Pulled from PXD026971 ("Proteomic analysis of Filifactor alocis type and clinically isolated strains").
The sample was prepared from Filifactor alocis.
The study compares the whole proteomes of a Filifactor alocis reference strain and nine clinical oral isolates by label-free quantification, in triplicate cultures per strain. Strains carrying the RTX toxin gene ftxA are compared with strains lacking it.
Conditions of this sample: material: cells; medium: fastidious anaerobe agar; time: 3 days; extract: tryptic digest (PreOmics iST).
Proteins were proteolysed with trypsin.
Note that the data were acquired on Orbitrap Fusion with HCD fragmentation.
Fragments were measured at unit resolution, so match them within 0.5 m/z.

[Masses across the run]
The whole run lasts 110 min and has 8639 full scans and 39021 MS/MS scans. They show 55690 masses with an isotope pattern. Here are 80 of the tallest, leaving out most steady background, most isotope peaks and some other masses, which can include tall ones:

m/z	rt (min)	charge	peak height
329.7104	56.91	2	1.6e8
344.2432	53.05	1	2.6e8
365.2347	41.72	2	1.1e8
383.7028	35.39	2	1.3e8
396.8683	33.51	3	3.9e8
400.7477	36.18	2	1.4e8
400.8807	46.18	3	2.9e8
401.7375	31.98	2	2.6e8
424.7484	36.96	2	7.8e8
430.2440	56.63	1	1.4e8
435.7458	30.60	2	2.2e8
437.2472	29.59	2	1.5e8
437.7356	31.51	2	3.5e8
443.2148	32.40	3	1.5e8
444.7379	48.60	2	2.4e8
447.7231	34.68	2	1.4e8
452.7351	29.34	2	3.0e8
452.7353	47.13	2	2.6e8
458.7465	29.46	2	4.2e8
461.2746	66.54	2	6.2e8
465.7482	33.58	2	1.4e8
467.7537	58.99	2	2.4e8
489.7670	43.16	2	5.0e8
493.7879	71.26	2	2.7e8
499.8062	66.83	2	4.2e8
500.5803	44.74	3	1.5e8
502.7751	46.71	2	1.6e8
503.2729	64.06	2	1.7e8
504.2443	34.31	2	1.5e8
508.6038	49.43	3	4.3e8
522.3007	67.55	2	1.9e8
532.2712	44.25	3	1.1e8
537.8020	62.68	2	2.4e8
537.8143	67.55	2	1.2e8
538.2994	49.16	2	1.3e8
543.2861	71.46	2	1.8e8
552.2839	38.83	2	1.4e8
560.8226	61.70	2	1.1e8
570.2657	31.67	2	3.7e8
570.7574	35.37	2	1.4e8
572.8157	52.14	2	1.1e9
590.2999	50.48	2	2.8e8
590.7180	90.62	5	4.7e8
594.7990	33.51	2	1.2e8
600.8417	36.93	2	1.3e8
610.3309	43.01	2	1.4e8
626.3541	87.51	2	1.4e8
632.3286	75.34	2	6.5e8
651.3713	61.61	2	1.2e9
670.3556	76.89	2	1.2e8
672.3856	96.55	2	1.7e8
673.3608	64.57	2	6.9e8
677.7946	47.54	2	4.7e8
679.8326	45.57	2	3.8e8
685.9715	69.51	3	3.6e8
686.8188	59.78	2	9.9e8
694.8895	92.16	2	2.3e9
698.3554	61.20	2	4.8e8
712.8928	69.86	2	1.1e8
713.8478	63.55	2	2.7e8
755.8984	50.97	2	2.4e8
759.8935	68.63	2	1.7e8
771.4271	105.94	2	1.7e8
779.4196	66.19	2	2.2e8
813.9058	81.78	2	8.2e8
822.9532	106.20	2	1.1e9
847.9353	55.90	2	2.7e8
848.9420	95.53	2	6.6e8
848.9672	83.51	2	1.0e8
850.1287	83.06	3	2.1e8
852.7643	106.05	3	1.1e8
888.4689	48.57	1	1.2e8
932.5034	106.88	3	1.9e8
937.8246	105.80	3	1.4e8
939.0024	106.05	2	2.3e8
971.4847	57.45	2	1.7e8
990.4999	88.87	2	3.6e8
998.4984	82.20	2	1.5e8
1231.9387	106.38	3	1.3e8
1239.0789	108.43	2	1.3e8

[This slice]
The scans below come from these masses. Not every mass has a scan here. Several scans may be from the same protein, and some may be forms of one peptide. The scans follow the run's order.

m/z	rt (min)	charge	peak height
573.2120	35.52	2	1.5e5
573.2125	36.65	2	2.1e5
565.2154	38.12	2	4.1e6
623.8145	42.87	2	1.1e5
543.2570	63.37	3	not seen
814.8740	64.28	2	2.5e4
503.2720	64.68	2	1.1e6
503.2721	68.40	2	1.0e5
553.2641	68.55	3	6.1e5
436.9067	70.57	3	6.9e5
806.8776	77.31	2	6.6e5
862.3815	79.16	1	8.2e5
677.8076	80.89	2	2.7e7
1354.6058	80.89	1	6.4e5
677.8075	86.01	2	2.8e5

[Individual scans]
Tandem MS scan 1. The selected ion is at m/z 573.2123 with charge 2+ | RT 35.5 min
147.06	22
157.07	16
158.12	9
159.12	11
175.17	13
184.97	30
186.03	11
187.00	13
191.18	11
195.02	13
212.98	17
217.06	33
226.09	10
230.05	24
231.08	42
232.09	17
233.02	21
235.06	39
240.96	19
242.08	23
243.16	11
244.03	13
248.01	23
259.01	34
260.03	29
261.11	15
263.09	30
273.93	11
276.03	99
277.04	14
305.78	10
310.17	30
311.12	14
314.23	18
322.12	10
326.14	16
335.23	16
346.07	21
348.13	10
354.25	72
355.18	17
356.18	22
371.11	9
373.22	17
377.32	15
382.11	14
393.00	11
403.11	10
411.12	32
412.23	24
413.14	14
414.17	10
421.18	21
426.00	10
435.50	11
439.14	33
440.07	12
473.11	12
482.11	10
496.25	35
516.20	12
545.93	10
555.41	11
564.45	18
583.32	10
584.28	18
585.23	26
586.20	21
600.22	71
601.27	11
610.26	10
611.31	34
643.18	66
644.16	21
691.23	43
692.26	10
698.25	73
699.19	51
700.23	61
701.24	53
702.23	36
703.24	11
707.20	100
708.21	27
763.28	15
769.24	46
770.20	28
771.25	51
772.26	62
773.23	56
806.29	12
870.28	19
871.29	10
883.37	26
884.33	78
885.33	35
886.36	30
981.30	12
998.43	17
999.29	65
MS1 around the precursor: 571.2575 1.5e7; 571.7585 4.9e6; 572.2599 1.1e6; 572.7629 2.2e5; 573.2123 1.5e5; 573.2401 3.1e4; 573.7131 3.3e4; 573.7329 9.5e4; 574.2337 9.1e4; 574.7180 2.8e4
Interpreted peaks: {"157.07": "y1-H2O", "175.17": "y1", "248.01": "a2", "276.03": "b2", "305.78": "y4²⁺", "335.23": "y2", "354.25": "y5²⁺", "411.12": "a3", "421.18": "b3-H2O", "439.14": "b3", "440.07": "b3 iso1", "482.11": "y3", "564.45": "parent-H2O²⁺", "610.26": "y4", "707.20": "y5", "708.21": "y5 iso1", "870.28": "y6", "871.29": "y6 iso1"}
Possible peptides:
- C(+57.02)DYPQM(+15.99)C(+57.02)R	0.90

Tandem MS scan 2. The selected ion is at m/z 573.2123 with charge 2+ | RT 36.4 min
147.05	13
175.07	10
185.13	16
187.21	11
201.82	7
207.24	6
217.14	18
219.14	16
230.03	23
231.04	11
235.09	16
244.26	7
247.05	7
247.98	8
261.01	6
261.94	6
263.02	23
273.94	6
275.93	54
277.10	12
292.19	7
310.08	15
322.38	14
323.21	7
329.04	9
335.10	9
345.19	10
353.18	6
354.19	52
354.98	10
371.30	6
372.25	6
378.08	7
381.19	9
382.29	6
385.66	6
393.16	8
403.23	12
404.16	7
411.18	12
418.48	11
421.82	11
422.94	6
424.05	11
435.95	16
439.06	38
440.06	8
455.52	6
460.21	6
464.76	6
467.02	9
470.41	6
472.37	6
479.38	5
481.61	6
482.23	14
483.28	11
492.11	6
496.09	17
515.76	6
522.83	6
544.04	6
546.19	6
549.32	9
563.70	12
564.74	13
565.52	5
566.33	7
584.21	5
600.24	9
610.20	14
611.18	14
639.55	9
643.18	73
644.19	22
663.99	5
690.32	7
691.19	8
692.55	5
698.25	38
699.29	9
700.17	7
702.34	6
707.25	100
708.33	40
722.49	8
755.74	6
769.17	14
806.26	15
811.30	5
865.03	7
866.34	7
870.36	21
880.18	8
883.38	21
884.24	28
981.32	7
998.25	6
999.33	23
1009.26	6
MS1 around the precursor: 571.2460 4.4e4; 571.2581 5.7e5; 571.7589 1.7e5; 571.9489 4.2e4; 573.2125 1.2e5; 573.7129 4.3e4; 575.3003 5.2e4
Same precursor as scan 1. Recurring here: scan 1's b3, y1, y2, y3, y4, y5, y5²⁺ and y6.
Interpreted peaks: {"175.07": "y1", "247.98": "a2", "275.93": "b2", "335.10": "y2", "354.19": "y5²⁺", "411.18": "a3", "439.06": "b3", "440.06": "b3 iso1", "482.23": "y3", "610.20": "y4", "690.32": "y5-NH3", "707.25": "y5", "708.33": "y5 iso1", "811.30": "b6", "870.36": "y6"}
Possible peptides:
- C(+57.02)DYPQM(+15.99)C(+57.02)R	0.99

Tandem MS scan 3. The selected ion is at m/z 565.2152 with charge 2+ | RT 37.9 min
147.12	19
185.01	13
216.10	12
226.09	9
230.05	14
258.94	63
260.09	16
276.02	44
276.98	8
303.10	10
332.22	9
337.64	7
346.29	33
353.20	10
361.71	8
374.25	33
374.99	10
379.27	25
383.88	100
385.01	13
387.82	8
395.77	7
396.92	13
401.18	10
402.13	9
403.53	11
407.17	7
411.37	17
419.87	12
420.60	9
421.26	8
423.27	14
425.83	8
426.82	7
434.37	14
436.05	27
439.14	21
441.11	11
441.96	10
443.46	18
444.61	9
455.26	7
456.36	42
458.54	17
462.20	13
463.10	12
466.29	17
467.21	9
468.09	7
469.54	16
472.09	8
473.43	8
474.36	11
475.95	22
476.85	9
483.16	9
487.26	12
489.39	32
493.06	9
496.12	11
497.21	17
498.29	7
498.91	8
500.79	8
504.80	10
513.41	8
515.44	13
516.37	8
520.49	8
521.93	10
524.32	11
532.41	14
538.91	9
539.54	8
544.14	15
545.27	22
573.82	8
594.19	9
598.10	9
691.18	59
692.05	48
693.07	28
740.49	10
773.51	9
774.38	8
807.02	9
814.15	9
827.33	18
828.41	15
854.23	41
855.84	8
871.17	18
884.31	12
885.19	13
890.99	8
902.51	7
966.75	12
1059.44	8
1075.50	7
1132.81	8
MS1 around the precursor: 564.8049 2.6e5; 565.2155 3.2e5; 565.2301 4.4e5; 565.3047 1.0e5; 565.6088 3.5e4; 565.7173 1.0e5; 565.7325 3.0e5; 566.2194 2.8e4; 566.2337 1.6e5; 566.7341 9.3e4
Relative to scan 1, the neutral mass is about 15.99 Da lighter. Recurring here: that scan's b2 and b3. Moved by the same mass, divided by the ion's charge: scan 1's y3 to 466.29, y4 to 594.19, y5 to 691.18, y5²⁺ to 346.29, y6 to 854.23.
Interpreted peaks: {"276.02": "b2", "346.29": "y5²⁺", "421.26": "b3-H2O", "439.14": "b3", "466.29": "y3", "594.19": "y4", "691.18": "y5", "854.23": "y6"}
Possible peptides:
- C(+57.02)DYPQMC(+57.02)R	0.90

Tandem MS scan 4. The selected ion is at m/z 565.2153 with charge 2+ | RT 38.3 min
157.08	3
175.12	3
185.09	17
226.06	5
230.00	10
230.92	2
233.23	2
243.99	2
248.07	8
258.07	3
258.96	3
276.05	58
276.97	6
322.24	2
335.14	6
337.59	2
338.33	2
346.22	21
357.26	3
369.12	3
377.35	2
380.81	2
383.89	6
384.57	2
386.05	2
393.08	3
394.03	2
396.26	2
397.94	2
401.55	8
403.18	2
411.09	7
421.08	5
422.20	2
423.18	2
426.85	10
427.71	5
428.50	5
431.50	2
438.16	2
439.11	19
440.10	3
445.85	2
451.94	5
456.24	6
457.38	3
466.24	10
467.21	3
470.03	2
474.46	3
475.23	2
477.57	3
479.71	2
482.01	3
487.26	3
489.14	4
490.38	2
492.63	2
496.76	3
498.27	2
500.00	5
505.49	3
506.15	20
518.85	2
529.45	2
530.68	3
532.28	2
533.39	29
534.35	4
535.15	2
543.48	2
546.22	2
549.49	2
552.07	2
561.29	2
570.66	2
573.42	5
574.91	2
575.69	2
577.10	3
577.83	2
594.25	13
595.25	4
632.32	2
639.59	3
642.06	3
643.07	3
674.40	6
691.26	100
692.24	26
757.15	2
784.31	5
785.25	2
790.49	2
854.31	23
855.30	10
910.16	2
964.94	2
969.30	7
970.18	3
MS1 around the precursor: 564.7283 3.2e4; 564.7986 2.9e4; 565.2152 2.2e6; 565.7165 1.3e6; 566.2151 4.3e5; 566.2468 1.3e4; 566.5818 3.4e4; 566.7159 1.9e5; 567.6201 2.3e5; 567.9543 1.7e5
The same precursor as scan 3 and at about the same time. The peaks in common include scan 3's b2, b3, y3, y4, y5, y5²⁺ and y6.
Interpreted peaks: {"157.08": "y1-H2O", "175.12": "y1", "248.07": "a2", "258.07": "b2-H2O", "276.05": "b2", "335.14": "y2", "346.22": "y5²⁺", "411.09": "a3", "421.08": "b3-H2O", "439.11": "b3", "440.10": "b3 iso1", "466.24": "y3", "467.21": "y3 iso1", "594.25": "y4", "595.25": "y4 iso1", "691.26": "y5", "692.24": "y5 iso1", "854.31": "y6", "855.30": "y6 iso1", "969.30": "y7", "970.18": "y7 iso1"}
Possible peptides:
- C(+57.02)DYPQMC(+57.02)R	0.99

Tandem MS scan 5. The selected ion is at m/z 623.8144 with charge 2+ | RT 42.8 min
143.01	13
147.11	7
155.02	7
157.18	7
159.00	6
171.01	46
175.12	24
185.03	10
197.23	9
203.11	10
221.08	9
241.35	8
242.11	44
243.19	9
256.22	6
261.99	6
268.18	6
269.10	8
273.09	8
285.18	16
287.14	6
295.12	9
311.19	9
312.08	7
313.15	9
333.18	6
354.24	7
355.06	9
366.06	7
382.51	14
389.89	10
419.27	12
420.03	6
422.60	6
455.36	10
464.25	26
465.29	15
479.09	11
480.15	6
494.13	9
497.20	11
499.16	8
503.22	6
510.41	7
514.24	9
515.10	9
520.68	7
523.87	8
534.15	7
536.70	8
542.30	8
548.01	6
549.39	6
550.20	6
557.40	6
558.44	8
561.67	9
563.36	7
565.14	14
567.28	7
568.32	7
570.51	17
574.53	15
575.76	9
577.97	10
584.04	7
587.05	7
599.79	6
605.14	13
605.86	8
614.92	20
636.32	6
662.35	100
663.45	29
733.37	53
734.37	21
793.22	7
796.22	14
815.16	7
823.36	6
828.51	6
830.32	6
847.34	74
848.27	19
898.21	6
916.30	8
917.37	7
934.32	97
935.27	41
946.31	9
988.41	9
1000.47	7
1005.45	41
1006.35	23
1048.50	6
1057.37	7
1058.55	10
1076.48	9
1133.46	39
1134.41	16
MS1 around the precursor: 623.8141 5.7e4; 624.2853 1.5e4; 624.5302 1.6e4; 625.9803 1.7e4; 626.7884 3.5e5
Interpreted peaks: {"143.01": "a2", "171.01": "b2", "175.12": "y1", "242.11": "b3", "285.18": "a4", "295.12": "b4-H2O", "313.15": "b4", "419.27": "y3", "497.20": "b6-NH3", "503.22": "y10²⁺", "514.24": "b6", "568.32": "b7-NH3", "605.14": "y5", "614.92": "parent-H2O²⁺", "662.35": "y6", "663.45": "y6 iso1", "733.37": "y7", "734.37": "y7 iso1", "830.32": "y8-NH3", "847.34": "y8", "848.27": "y8 iso1", "916.30": "y9-H2O", "934.32": "y9", "935.27": "y9 iso1", "988.41": "y10-NH3", "1005.45": "y10", "1006.35": "y10 iso1", "1076.48": "y11", "1133.46": "y12", "1134.41": "y12 iso1"}
Possible peptides:
- IGAASNAGGEMLR	0.99

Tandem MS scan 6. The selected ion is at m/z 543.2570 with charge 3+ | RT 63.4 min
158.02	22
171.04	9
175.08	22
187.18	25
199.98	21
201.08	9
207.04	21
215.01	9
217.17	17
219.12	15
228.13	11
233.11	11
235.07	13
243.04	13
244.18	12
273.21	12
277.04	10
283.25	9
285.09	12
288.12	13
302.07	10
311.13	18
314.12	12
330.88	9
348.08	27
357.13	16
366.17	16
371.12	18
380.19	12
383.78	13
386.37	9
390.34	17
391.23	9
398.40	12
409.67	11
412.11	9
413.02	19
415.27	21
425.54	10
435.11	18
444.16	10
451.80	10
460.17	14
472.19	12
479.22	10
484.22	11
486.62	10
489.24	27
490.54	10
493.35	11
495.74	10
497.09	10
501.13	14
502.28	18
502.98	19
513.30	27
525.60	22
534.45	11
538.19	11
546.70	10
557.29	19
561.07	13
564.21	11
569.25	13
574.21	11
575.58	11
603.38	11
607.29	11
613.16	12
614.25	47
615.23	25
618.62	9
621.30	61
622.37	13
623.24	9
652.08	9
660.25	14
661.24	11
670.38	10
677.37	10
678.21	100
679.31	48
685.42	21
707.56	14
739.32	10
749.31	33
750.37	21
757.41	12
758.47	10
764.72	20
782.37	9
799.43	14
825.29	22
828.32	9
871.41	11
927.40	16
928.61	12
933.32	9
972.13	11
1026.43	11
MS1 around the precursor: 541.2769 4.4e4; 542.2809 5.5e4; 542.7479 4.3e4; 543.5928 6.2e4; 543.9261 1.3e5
Interpreted peaks: {"158.02": "y1-NH3", "175.08": "y1", "207.04": "a2", "235.07": "b2", "288.12": "y2", "348.08": "b3-H2O", "366.17": "b3", "435.11": "y3", "479.22": "b4", "546.70": "y11²⁺", "564.21": "y4", "607.29": "b6", "621.30": "y5", "622.37": "y5 iso1", "660.25": "b7-H2O or y6-H2O", "678.21": "y6 or b7", "749.31": "y7"}
Possible peptides:
- FSMIGAASNAGGEM(+15.99)LR	0.99

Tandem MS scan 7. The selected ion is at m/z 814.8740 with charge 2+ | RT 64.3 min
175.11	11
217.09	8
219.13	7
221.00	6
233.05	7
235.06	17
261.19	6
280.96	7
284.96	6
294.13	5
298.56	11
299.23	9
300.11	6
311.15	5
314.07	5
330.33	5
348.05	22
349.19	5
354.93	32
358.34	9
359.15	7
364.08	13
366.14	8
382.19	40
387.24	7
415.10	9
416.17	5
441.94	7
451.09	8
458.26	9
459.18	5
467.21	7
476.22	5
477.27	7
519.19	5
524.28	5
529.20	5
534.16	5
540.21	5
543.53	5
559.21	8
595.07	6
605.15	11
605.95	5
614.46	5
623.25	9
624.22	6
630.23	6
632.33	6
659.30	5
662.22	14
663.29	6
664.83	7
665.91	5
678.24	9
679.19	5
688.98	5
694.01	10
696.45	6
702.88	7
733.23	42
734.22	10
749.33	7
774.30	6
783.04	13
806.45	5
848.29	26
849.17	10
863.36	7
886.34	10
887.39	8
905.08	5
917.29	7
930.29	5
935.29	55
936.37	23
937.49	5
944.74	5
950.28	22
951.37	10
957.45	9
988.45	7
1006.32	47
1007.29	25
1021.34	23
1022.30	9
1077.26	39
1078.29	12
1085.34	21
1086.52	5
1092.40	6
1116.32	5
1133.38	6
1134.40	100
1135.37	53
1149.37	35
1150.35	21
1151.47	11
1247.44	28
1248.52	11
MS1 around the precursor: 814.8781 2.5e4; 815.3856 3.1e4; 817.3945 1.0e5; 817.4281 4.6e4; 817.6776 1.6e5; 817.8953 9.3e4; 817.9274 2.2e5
Against scan 5, the neutral mass is about 382.12 Da heavier. Recurring here: scan 5's y1, y6 and y7.
Interpreted peaks: {"175.11": "y1", "217.09": "b2-H2O", "235.06": "b2", "364.08": "b3-H2O", "382.19": "b3", "467.21": "a4", "534.16": "b5-H2O", "605.15": "y5 or b6-H2O", "623.25": "b6", "662.22": "y6", "663.29": "y6 iso1", "733.23": "y7", "734.22": "y7 iso1", "848.29": "y8", "849.17": "y8 iso1", "917.29": "y9-H2O", "935.29": "y9", "936.37": "y9 iso1", "950.28": "b10-NH3", "951.37": "b10-NH3 iso1", "1006.32": "y10", "1077.26": "y11", "1078.29": "y11 iso1", "1116.32": "y12-H2O", "1134.40": "y12", "1135.37": "y12 iso1", "1247.44": "y13", "1248.52": "y13 iso1"}
Possible peptides:
- FSM(+15.99)IGAASN(+0.98)AGGEMLR	0.98

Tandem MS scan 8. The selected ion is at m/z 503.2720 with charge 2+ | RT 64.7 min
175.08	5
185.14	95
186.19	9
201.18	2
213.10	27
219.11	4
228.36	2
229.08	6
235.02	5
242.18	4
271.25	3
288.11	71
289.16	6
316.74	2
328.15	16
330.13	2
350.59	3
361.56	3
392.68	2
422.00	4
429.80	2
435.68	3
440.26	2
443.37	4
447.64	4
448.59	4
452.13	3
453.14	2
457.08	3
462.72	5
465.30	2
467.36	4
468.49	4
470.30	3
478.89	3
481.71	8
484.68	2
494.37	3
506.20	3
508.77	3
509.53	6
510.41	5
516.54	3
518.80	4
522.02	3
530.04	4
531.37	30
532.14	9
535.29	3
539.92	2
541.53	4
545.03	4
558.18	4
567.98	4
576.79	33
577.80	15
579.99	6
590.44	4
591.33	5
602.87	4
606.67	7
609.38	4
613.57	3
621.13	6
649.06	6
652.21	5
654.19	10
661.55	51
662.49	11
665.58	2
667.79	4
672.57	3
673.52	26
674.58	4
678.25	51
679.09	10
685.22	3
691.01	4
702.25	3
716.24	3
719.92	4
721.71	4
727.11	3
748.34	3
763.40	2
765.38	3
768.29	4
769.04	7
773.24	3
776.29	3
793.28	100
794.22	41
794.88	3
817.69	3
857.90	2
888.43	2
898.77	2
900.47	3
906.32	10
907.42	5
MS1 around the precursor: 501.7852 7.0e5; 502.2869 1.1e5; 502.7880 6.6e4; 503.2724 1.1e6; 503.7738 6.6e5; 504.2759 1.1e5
Interpreted peaks: {"175.08": "y1", "185.14": "a2", "213.10": "b2", "288.11": "y2", "328.15": "b3", "531.37": "y5", "678.25": "y6", "679.09": "y6 iso1", "776.29": "y7-NH3", "793.28": "y7", "794.22": "y7 iso1", "906.32": "y8", "907.42": "y8 iso1"}
Possible peptides:
- VIDFGADIR	0.99

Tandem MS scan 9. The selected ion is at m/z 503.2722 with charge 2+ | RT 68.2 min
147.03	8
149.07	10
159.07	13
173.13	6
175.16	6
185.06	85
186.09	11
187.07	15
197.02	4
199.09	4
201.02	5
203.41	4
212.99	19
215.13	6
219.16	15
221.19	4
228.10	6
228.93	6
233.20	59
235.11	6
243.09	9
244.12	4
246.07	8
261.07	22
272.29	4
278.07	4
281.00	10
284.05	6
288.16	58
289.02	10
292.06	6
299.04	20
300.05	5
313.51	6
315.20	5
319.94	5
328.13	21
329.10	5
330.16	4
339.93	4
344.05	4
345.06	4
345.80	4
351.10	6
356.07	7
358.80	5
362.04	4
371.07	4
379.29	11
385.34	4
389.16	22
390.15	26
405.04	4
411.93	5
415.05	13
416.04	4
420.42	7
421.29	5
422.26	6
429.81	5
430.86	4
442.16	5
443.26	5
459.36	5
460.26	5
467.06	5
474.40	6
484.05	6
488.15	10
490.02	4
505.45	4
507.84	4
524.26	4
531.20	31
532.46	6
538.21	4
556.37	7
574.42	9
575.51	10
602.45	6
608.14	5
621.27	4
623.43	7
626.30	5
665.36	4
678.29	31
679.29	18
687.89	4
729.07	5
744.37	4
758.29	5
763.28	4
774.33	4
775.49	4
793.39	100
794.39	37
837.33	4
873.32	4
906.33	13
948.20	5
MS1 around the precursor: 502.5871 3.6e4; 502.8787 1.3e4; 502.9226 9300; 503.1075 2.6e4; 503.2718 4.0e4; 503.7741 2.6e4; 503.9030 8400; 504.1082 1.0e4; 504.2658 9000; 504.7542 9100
The same precursor as scan 8, but 3 min later. Shared peaks include scan 8's b2, b3, y1, y2, y5, y6, y7 and y8.
Interpreted peaks: {"175.16": "y1", "185.06": "a2", "212.99": "b2", "288.16": "y2", "328.13": "b3", "531.20": "y5", "678.29": "y6", "679.29": "y6 iso1", "793.39": "y7", "794.39": "y7 iso1", "906.33": "y8"}
Possible peptides:
- VIDFGADIR	0.99

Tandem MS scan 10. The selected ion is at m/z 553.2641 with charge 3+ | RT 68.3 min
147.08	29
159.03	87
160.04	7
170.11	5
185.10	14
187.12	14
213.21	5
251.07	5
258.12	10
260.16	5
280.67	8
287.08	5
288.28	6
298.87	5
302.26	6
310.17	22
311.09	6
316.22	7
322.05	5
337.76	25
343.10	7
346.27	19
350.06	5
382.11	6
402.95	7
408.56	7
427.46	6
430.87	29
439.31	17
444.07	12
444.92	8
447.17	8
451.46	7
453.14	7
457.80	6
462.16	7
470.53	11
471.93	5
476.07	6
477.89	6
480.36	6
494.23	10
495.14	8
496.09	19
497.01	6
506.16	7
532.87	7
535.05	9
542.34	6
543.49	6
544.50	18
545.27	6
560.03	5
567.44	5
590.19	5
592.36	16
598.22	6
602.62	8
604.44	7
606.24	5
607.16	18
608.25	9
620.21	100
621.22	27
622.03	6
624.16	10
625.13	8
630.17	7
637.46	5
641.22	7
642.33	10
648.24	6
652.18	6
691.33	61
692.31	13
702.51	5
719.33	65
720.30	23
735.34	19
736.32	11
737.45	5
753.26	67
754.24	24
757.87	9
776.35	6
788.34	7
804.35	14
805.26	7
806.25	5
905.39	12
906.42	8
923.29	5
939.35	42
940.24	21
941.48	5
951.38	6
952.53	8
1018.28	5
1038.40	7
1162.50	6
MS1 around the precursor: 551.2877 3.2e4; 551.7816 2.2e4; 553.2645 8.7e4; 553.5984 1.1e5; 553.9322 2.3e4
Interpreted peaks: {"147.08": "y1", "159.03": "imm(W)", "287.08": "b2-NH3", "310.17": "y2", "453.14": "b7²⁺", "470.53": "y6²⁺", "496.09": "y3", "497.01": "y3 iso1", "506.16": "b4", "606.24": "y4-H2O", "607.16": "y4-NH3", "608.25": "y4-NH3 iso1", "620.21": "b5 or y9²⁺", "624.16": "y4", "719.33": "b6", "720.30": "b6 iso1", "735.34": "y5-H2O", "736.32": "y5-H2O iso1", "753.26": "y5", "754.24": "y5 iso1", "905.39": "b7", "906.42": "b7 iso1", "939.35": "y6", "940.24": "y6 iso1", "1038.40": "y7", "1162.50": "b9"}
Possible peptides:
- FRDSNVWEQWYK	0.99

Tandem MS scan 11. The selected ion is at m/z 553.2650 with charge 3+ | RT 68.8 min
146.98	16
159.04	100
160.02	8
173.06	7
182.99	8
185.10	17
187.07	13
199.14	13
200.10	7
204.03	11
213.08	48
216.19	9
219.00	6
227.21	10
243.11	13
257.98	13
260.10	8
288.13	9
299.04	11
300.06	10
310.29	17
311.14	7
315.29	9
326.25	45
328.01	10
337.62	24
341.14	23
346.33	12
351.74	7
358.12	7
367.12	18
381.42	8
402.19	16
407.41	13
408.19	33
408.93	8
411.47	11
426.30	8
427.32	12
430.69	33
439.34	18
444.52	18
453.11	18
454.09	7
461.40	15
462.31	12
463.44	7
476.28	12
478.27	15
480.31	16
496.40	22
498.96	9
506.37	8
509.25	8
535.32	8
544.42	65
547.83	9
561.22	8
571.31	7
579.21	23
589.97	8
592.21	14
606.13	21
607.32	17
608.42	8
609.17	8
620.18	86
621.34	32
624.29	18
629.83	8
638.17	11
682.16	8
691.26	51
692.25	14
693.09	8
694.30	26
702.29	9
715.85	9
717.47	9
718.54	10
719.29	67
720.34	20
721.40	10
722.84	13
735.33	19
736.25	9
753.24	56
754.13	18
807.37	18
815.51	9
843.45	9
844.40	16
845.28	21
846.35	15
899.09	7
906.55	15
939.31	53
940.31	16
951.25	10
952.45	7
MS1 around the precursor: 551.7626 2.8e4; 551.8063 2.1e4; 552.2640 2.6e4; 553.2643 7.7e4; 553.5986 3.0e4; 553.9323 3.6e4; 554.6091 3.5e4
Same precursor as scan 10 and at about the same time. Recurring here: scan 10's b6, b7²⁺, y1, y4, y5 and y6.
Interpreted peaks: {"146.98": "y1", "159.04": "imm(W)", "453.11": "b7²⁺", "592.21": "a5", "620.18": "b5 or y9²⁺", "624.29": "y4", "719.29": "b6", "720.34": "b6 iso1", "753.24": "y5", "754.13": "y5 iso1", "939.31": "y6", "940.31": "y6 iso1"}
Possible peptides:
- FRDSNVWEQWYK	0.99

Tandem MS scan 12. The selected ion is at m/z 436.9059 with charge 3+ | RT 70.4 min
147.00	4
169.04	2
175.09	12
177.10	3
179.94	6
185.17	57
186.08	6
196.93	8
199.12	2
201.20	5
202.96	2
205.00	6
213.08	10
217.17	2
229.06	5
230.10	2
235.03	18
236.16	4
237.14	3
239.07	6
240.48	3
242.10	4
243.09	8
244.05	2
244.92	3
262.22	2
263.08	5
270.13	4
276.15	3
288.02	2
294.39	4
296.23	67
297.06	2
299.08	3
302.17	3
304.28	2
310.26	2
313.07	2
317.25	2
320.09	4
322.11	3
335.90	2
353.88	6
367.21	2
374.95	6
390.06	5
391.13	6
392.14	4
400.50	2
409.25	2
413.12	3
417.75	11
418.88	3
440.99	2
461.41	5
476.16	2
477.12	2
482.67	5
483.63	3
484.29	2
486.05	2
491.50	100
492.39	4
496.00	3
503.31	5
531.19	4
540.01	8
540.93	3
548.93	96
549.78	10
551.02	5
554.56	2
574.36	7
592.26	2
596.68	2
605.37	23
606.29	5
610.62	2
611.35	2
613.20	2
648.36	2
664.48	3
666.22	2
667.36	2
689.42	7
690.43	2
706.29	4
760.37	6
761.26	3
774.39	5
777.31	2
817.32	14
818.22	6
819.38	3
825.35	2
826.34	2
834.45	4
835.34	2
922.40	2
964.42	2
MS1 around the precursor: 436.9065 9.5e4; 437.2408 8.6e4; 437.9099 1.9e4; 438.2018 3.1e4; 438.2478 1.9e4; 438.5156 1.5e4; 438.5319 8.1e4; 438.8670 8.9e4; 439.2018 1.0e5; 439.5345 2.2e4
Against scan 9, this peptide measures about 303.17 Da heavier. Recurring here: scan 9's b2 and y1. Shifted by that mass: scan 9's y5 to 834.45 (y7 here).
Interpreted peaks: {"175.09": "y1", "185.17": "a2", "213.08": "b2", "296.23": "y4²⁺", "417.75": "y7²⁺", "491.50": "y8²⁺", "540.01": "y9-H2O²⁺", "548.93": "y9²⁺", "605.37": "y10²⁺", "817.32": "y7-NH3", "818.22": "y7-NH3 iso1", "834.45": "y7", "835.34": "y7 iso1"}
Possible peptides:
- VIDFGADIRFR	0.99

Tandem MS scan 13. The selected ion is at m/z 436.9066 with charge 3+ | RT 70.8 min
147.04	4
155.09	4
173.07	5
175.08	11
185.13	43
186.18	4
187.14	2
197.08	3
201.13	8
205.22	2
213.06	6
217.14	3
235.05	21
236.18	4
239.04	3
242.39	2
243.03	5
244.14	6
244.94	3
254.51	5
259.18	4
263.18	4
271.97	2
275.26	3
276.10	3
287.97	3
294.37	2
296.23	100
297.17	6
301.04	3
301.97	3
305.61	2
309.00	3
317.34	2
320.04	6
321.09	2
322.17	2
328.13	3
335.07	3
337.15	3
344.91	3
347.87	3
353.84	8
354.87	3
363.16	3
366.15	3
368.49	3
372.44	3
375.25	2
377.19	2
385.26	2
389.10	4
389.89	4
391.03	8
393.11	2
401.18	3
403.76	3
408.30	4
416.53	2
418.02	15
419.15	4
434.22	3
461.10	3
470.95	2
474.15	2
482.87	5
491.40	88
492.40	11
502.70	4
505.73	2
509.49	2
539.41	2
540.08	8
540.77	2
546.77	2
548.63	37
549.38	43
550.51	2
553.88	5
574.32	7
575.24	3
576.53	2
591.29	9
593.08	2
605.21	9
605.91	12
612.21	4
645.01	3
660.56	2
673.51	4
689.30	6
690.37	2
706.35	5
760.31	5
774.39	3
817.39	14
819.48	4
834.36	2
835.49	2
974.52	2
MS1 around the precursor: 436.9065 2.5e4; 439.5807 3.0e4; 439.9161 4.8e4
Same precursor as scan 12 and at about the same time. Shared peaks include scan 12's b2, y1, y4²⁺, y7, y7²⁺, y8²⁺, y9²⁺ and y10²⁺.
Interpreted peaks: {"175.08": "y1", "185.13": "a2", "213.06": "b2", "296.23": "y4²⁺", "322.17": "y2", "328.13": "b3", "353.84": "y5²⁺", "418.02": "y7²⁺", "491.40": "y8²⁺", "548.63": "y9²⁺", "591.29": "y4", "605.21": "y10²⁺", "706.35": "y5", "817.39": "y7-NH3", "834.36": "y7"}
Possible peptides:
- VIDFGADIRFR	0.99

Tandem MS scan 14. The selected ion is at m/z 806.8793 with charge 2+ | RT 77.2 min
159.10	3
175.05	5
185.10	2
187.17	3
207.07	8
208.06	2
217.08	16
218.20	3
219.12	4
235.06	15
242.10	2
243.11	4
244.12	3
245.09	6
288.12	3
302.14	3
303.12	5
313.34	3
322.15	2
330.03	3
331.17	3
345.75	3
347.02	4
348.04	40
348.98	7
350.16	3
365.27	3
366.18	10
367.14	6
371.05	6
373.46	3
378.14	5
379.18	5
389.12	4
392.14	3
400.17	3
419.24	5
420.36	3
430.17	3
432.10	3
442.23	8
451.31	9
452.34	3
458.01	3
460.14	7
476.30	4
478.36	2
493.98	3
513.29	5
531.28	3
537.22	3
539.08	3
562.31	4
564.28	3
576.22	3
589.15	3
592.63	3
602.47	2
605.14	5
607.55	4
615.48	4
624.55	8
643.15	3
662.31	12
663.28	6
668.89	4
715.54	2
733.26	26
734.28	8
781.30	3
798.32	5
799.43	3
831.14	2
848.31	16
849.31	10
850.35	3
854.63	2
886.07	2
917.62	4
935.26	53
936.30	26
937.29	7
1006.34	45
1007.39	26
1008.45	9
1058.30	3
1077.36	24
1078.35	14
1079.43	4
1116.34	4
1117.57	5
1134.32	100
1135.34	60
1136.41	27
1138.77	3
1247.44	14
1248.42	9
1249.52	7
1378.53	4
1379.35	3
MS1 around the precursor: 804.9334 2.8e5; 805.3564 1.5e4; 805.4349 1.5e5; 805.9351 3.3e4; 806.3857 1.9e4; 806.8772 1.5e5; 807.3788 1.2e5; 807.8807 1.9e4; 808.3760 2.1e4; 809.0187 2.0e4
Against scan 7, the neutral mass is about 15.99 Da lighter. Recurring here: scan 7's y6, y7, y8, y9, y10, y11, y12 and y13. Shifted by that mass: that scan's b3 to 366.18.
Interpreted peaks: {"175.05": "y1", "207.07": "a2", "217.08": "b2-H2O", "235.06": "b2", "288.12": "y2", "348.04": "b3-H2O", "366.18": "b3", "419.24": "y3", "451.31": "a4", "589.15": "b6-H2O", "605.14": "y5", "624.55": "y13²⁺", "662.31": "y6", "663.28": "y6 iso1", "733.26": "y7", "734.28": "y7 iso1", "848.31": "y8", "849.31": "y8 iso1", "935.26": "y9", "936.30": "y9 iso1", "1006.34": "y10", "1007.39": "y10 iso1", "1077.36": "y11", "1078.35": "y11 iso1", "1116.34": "y12-H2O", "1134.32": "y12", "1135.34": "y12 iso1", "1247.44": "y13", "1248.42": "y13 iso1", "1378.53": "y14", "1379.35": "y14 iso1"}
Possible peptides:
- FSMIGAASN(+0.98)AGGEMLR	0.98

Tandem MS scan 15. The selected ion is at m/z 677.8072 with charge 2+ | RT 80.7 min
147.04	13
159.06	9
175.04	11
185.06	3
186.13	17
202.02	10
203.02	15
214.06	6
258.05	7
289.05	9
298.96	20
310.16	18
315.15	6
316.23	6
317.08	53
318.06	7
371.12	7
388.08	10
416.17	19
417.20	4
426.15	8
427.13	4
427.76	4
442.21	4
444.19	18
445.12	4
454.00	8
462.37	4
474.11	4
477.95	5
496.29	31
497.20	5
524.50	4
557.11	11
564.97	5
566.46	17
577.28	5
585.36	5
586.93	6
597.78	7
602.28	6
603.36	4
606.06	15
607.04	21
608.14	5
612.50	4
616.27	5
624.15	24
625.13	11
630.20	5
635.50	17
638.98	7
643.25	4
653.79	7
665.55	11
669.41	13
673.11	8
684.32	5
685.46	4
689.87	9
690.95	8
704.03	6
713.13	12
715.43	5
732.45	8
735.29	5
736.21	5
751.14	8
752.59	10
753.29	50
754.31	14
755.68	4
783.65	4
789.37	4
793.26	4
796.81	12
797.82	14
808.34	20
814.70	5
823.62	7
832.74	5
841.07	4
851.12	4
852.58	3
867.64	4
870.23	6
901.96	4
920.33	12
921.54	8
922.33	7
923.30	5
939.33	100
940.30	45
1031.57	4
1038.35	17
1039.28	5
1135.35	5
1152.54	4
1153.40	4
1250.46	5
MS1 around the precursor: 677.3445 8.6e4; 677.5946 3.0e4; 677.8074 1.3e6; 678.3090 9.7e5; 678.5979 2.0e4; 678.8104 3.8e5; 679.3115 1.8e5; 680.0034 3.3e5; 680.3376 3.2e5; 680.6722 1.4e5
Against scan 10, this peptide measures about 303.17 Da lighter. Shared peaks include that scan's y1, y2, y3, y4, y5, y6 and y7. Shifted by that mass: scan 10's b4 to 203.02 (b2 here), b6 to 416.17 (b4 here), b7 to 602.28 (b5 here).
Interpreted peaks: {"147.04": "y1", "159.06": "imm(W)", "175.04": "a2", "185.06": "b2-H2O", "203.02": "b2", "289.05": "a3", "298.96": "b3-H2O", "310.16": "y2", "317.08": "b3", "388.08": "a4", "416.17": "b4", "417.20": "b4 iso1", "496.29": "y3", "497.20": "y3 iso1", "602.28": "b5", "624.15": "y4", "625.13": "y4 iso1", "735.29": "y5-H2O", "753.29": "y5", "754.31": "y5 iso1", "939.33": "y6", "940.30": "y6 iso1", "1038.35": "y7", "1039.28": "y7 iso1", "1152.54": "y8"}
Possible peptides:
- DSNVWEQWYK	0.99

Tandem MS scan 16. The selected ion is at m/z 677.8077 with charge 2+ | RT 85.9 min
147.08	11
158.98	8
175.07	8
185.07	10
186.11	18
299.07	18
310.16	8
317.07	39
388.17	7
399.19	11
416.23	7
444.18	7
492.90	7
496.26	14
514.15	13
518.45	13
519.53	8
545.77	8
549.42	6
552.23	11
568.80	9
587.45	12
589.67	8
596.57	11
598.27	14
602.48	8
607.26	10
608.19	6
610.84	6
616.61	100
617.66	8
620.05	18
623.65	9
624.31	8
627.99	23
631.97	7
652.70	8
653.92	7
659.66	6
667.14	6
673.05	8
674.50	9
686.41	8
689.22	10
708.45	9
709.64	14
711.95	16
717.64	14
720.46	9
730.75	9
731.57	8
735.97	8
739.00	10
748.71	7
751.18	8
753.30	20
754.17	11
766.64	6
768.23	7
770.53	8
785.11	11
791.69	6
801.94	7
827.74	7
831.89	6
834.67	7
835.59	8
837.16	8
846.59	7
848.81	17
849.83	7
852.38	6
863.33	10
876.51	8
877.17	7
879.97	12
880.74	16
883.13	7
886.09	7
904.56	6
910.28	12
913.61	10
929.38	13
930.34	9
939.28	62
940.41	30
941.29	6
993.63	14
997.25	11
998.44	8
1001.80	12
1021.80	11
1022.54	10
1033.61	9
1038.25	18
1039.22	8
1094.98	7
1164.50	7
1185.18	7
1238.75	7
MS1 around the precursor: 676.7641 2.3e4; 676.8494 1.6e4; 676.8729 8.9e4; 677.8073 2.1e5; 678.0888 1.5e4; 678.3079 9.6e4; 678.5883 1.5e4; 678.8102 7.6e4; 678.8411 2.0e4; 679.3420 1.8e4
Same precursor as scan 15, but 5 min later. The peaks in common include that scan's b3, b4, y1, y2, y3, y4, y5 and y6.
Interpreted peaks: {"147.08": "y1", "158.98": "imm(W)", "175.07": "a2", "185.07": "b2-H2O", "299.07": "b3-H2O", "310.16": "y2", "317.07": "b3", "388.17": "a4", "399.19": "b4-NH3", "416.23": "b4", "496.26": "y3", "607.26": "y4-NH3", "624.31": "y4", "753.30": "y5", "754.17": "y5 iso1", "939.28": "y6", "940.41": "y6 iso1"}
Possible peptides:
- DSNVWEQWYK	0.99

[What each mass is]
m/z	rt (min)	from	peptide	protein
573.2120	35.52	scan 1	C(+57.02)DYPQM(+15.99)C(+57.02)R	argC
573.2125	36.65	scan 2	C(+57.02)DYPQM(+15.99)C(+57.02)R	argC
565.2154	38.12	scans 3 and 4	C(+57.02)DYPQMC(+57.02)R	argC
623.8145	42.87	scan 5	IGAASNAGGEMLR	argC
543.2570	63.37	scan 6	FSMIGAASNAGGEM(+15.99)LR	argC
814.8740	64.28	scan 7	FSM(+15.99)IGAASN(+0.98)AGGEMLR	argC
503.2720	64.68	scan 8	VIDFGADIR	argC
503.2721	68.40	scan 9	VIDFGADIR	argC
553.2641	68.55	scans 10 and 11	FRDSNVWEQWYK	argC
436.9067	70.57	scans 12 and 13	VIDFGADIRFR	argC
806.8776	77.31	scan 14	FSMIGAASN(+0.98)AGGEMLR	argC
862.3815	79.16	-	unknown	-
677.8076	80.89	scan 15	DSNVWEQWYK	argC
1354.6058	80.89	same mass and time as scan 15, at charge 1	DSNVWEQWYK	argC
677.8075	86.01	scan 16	DSNVWEQWYK	argC

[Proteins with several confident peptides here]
- Scans 1, 2, 3, 4, 5, 6, 7, 8, 9, 10, 11, 12, 13, 14, 15 and 16: 7 peptides of N-acetyl-gamma-glutamyl-phosphate reductase (argC, D6GTX7). These scans cover residues 4-19, 98-118 and 121-128 of its 349 residues.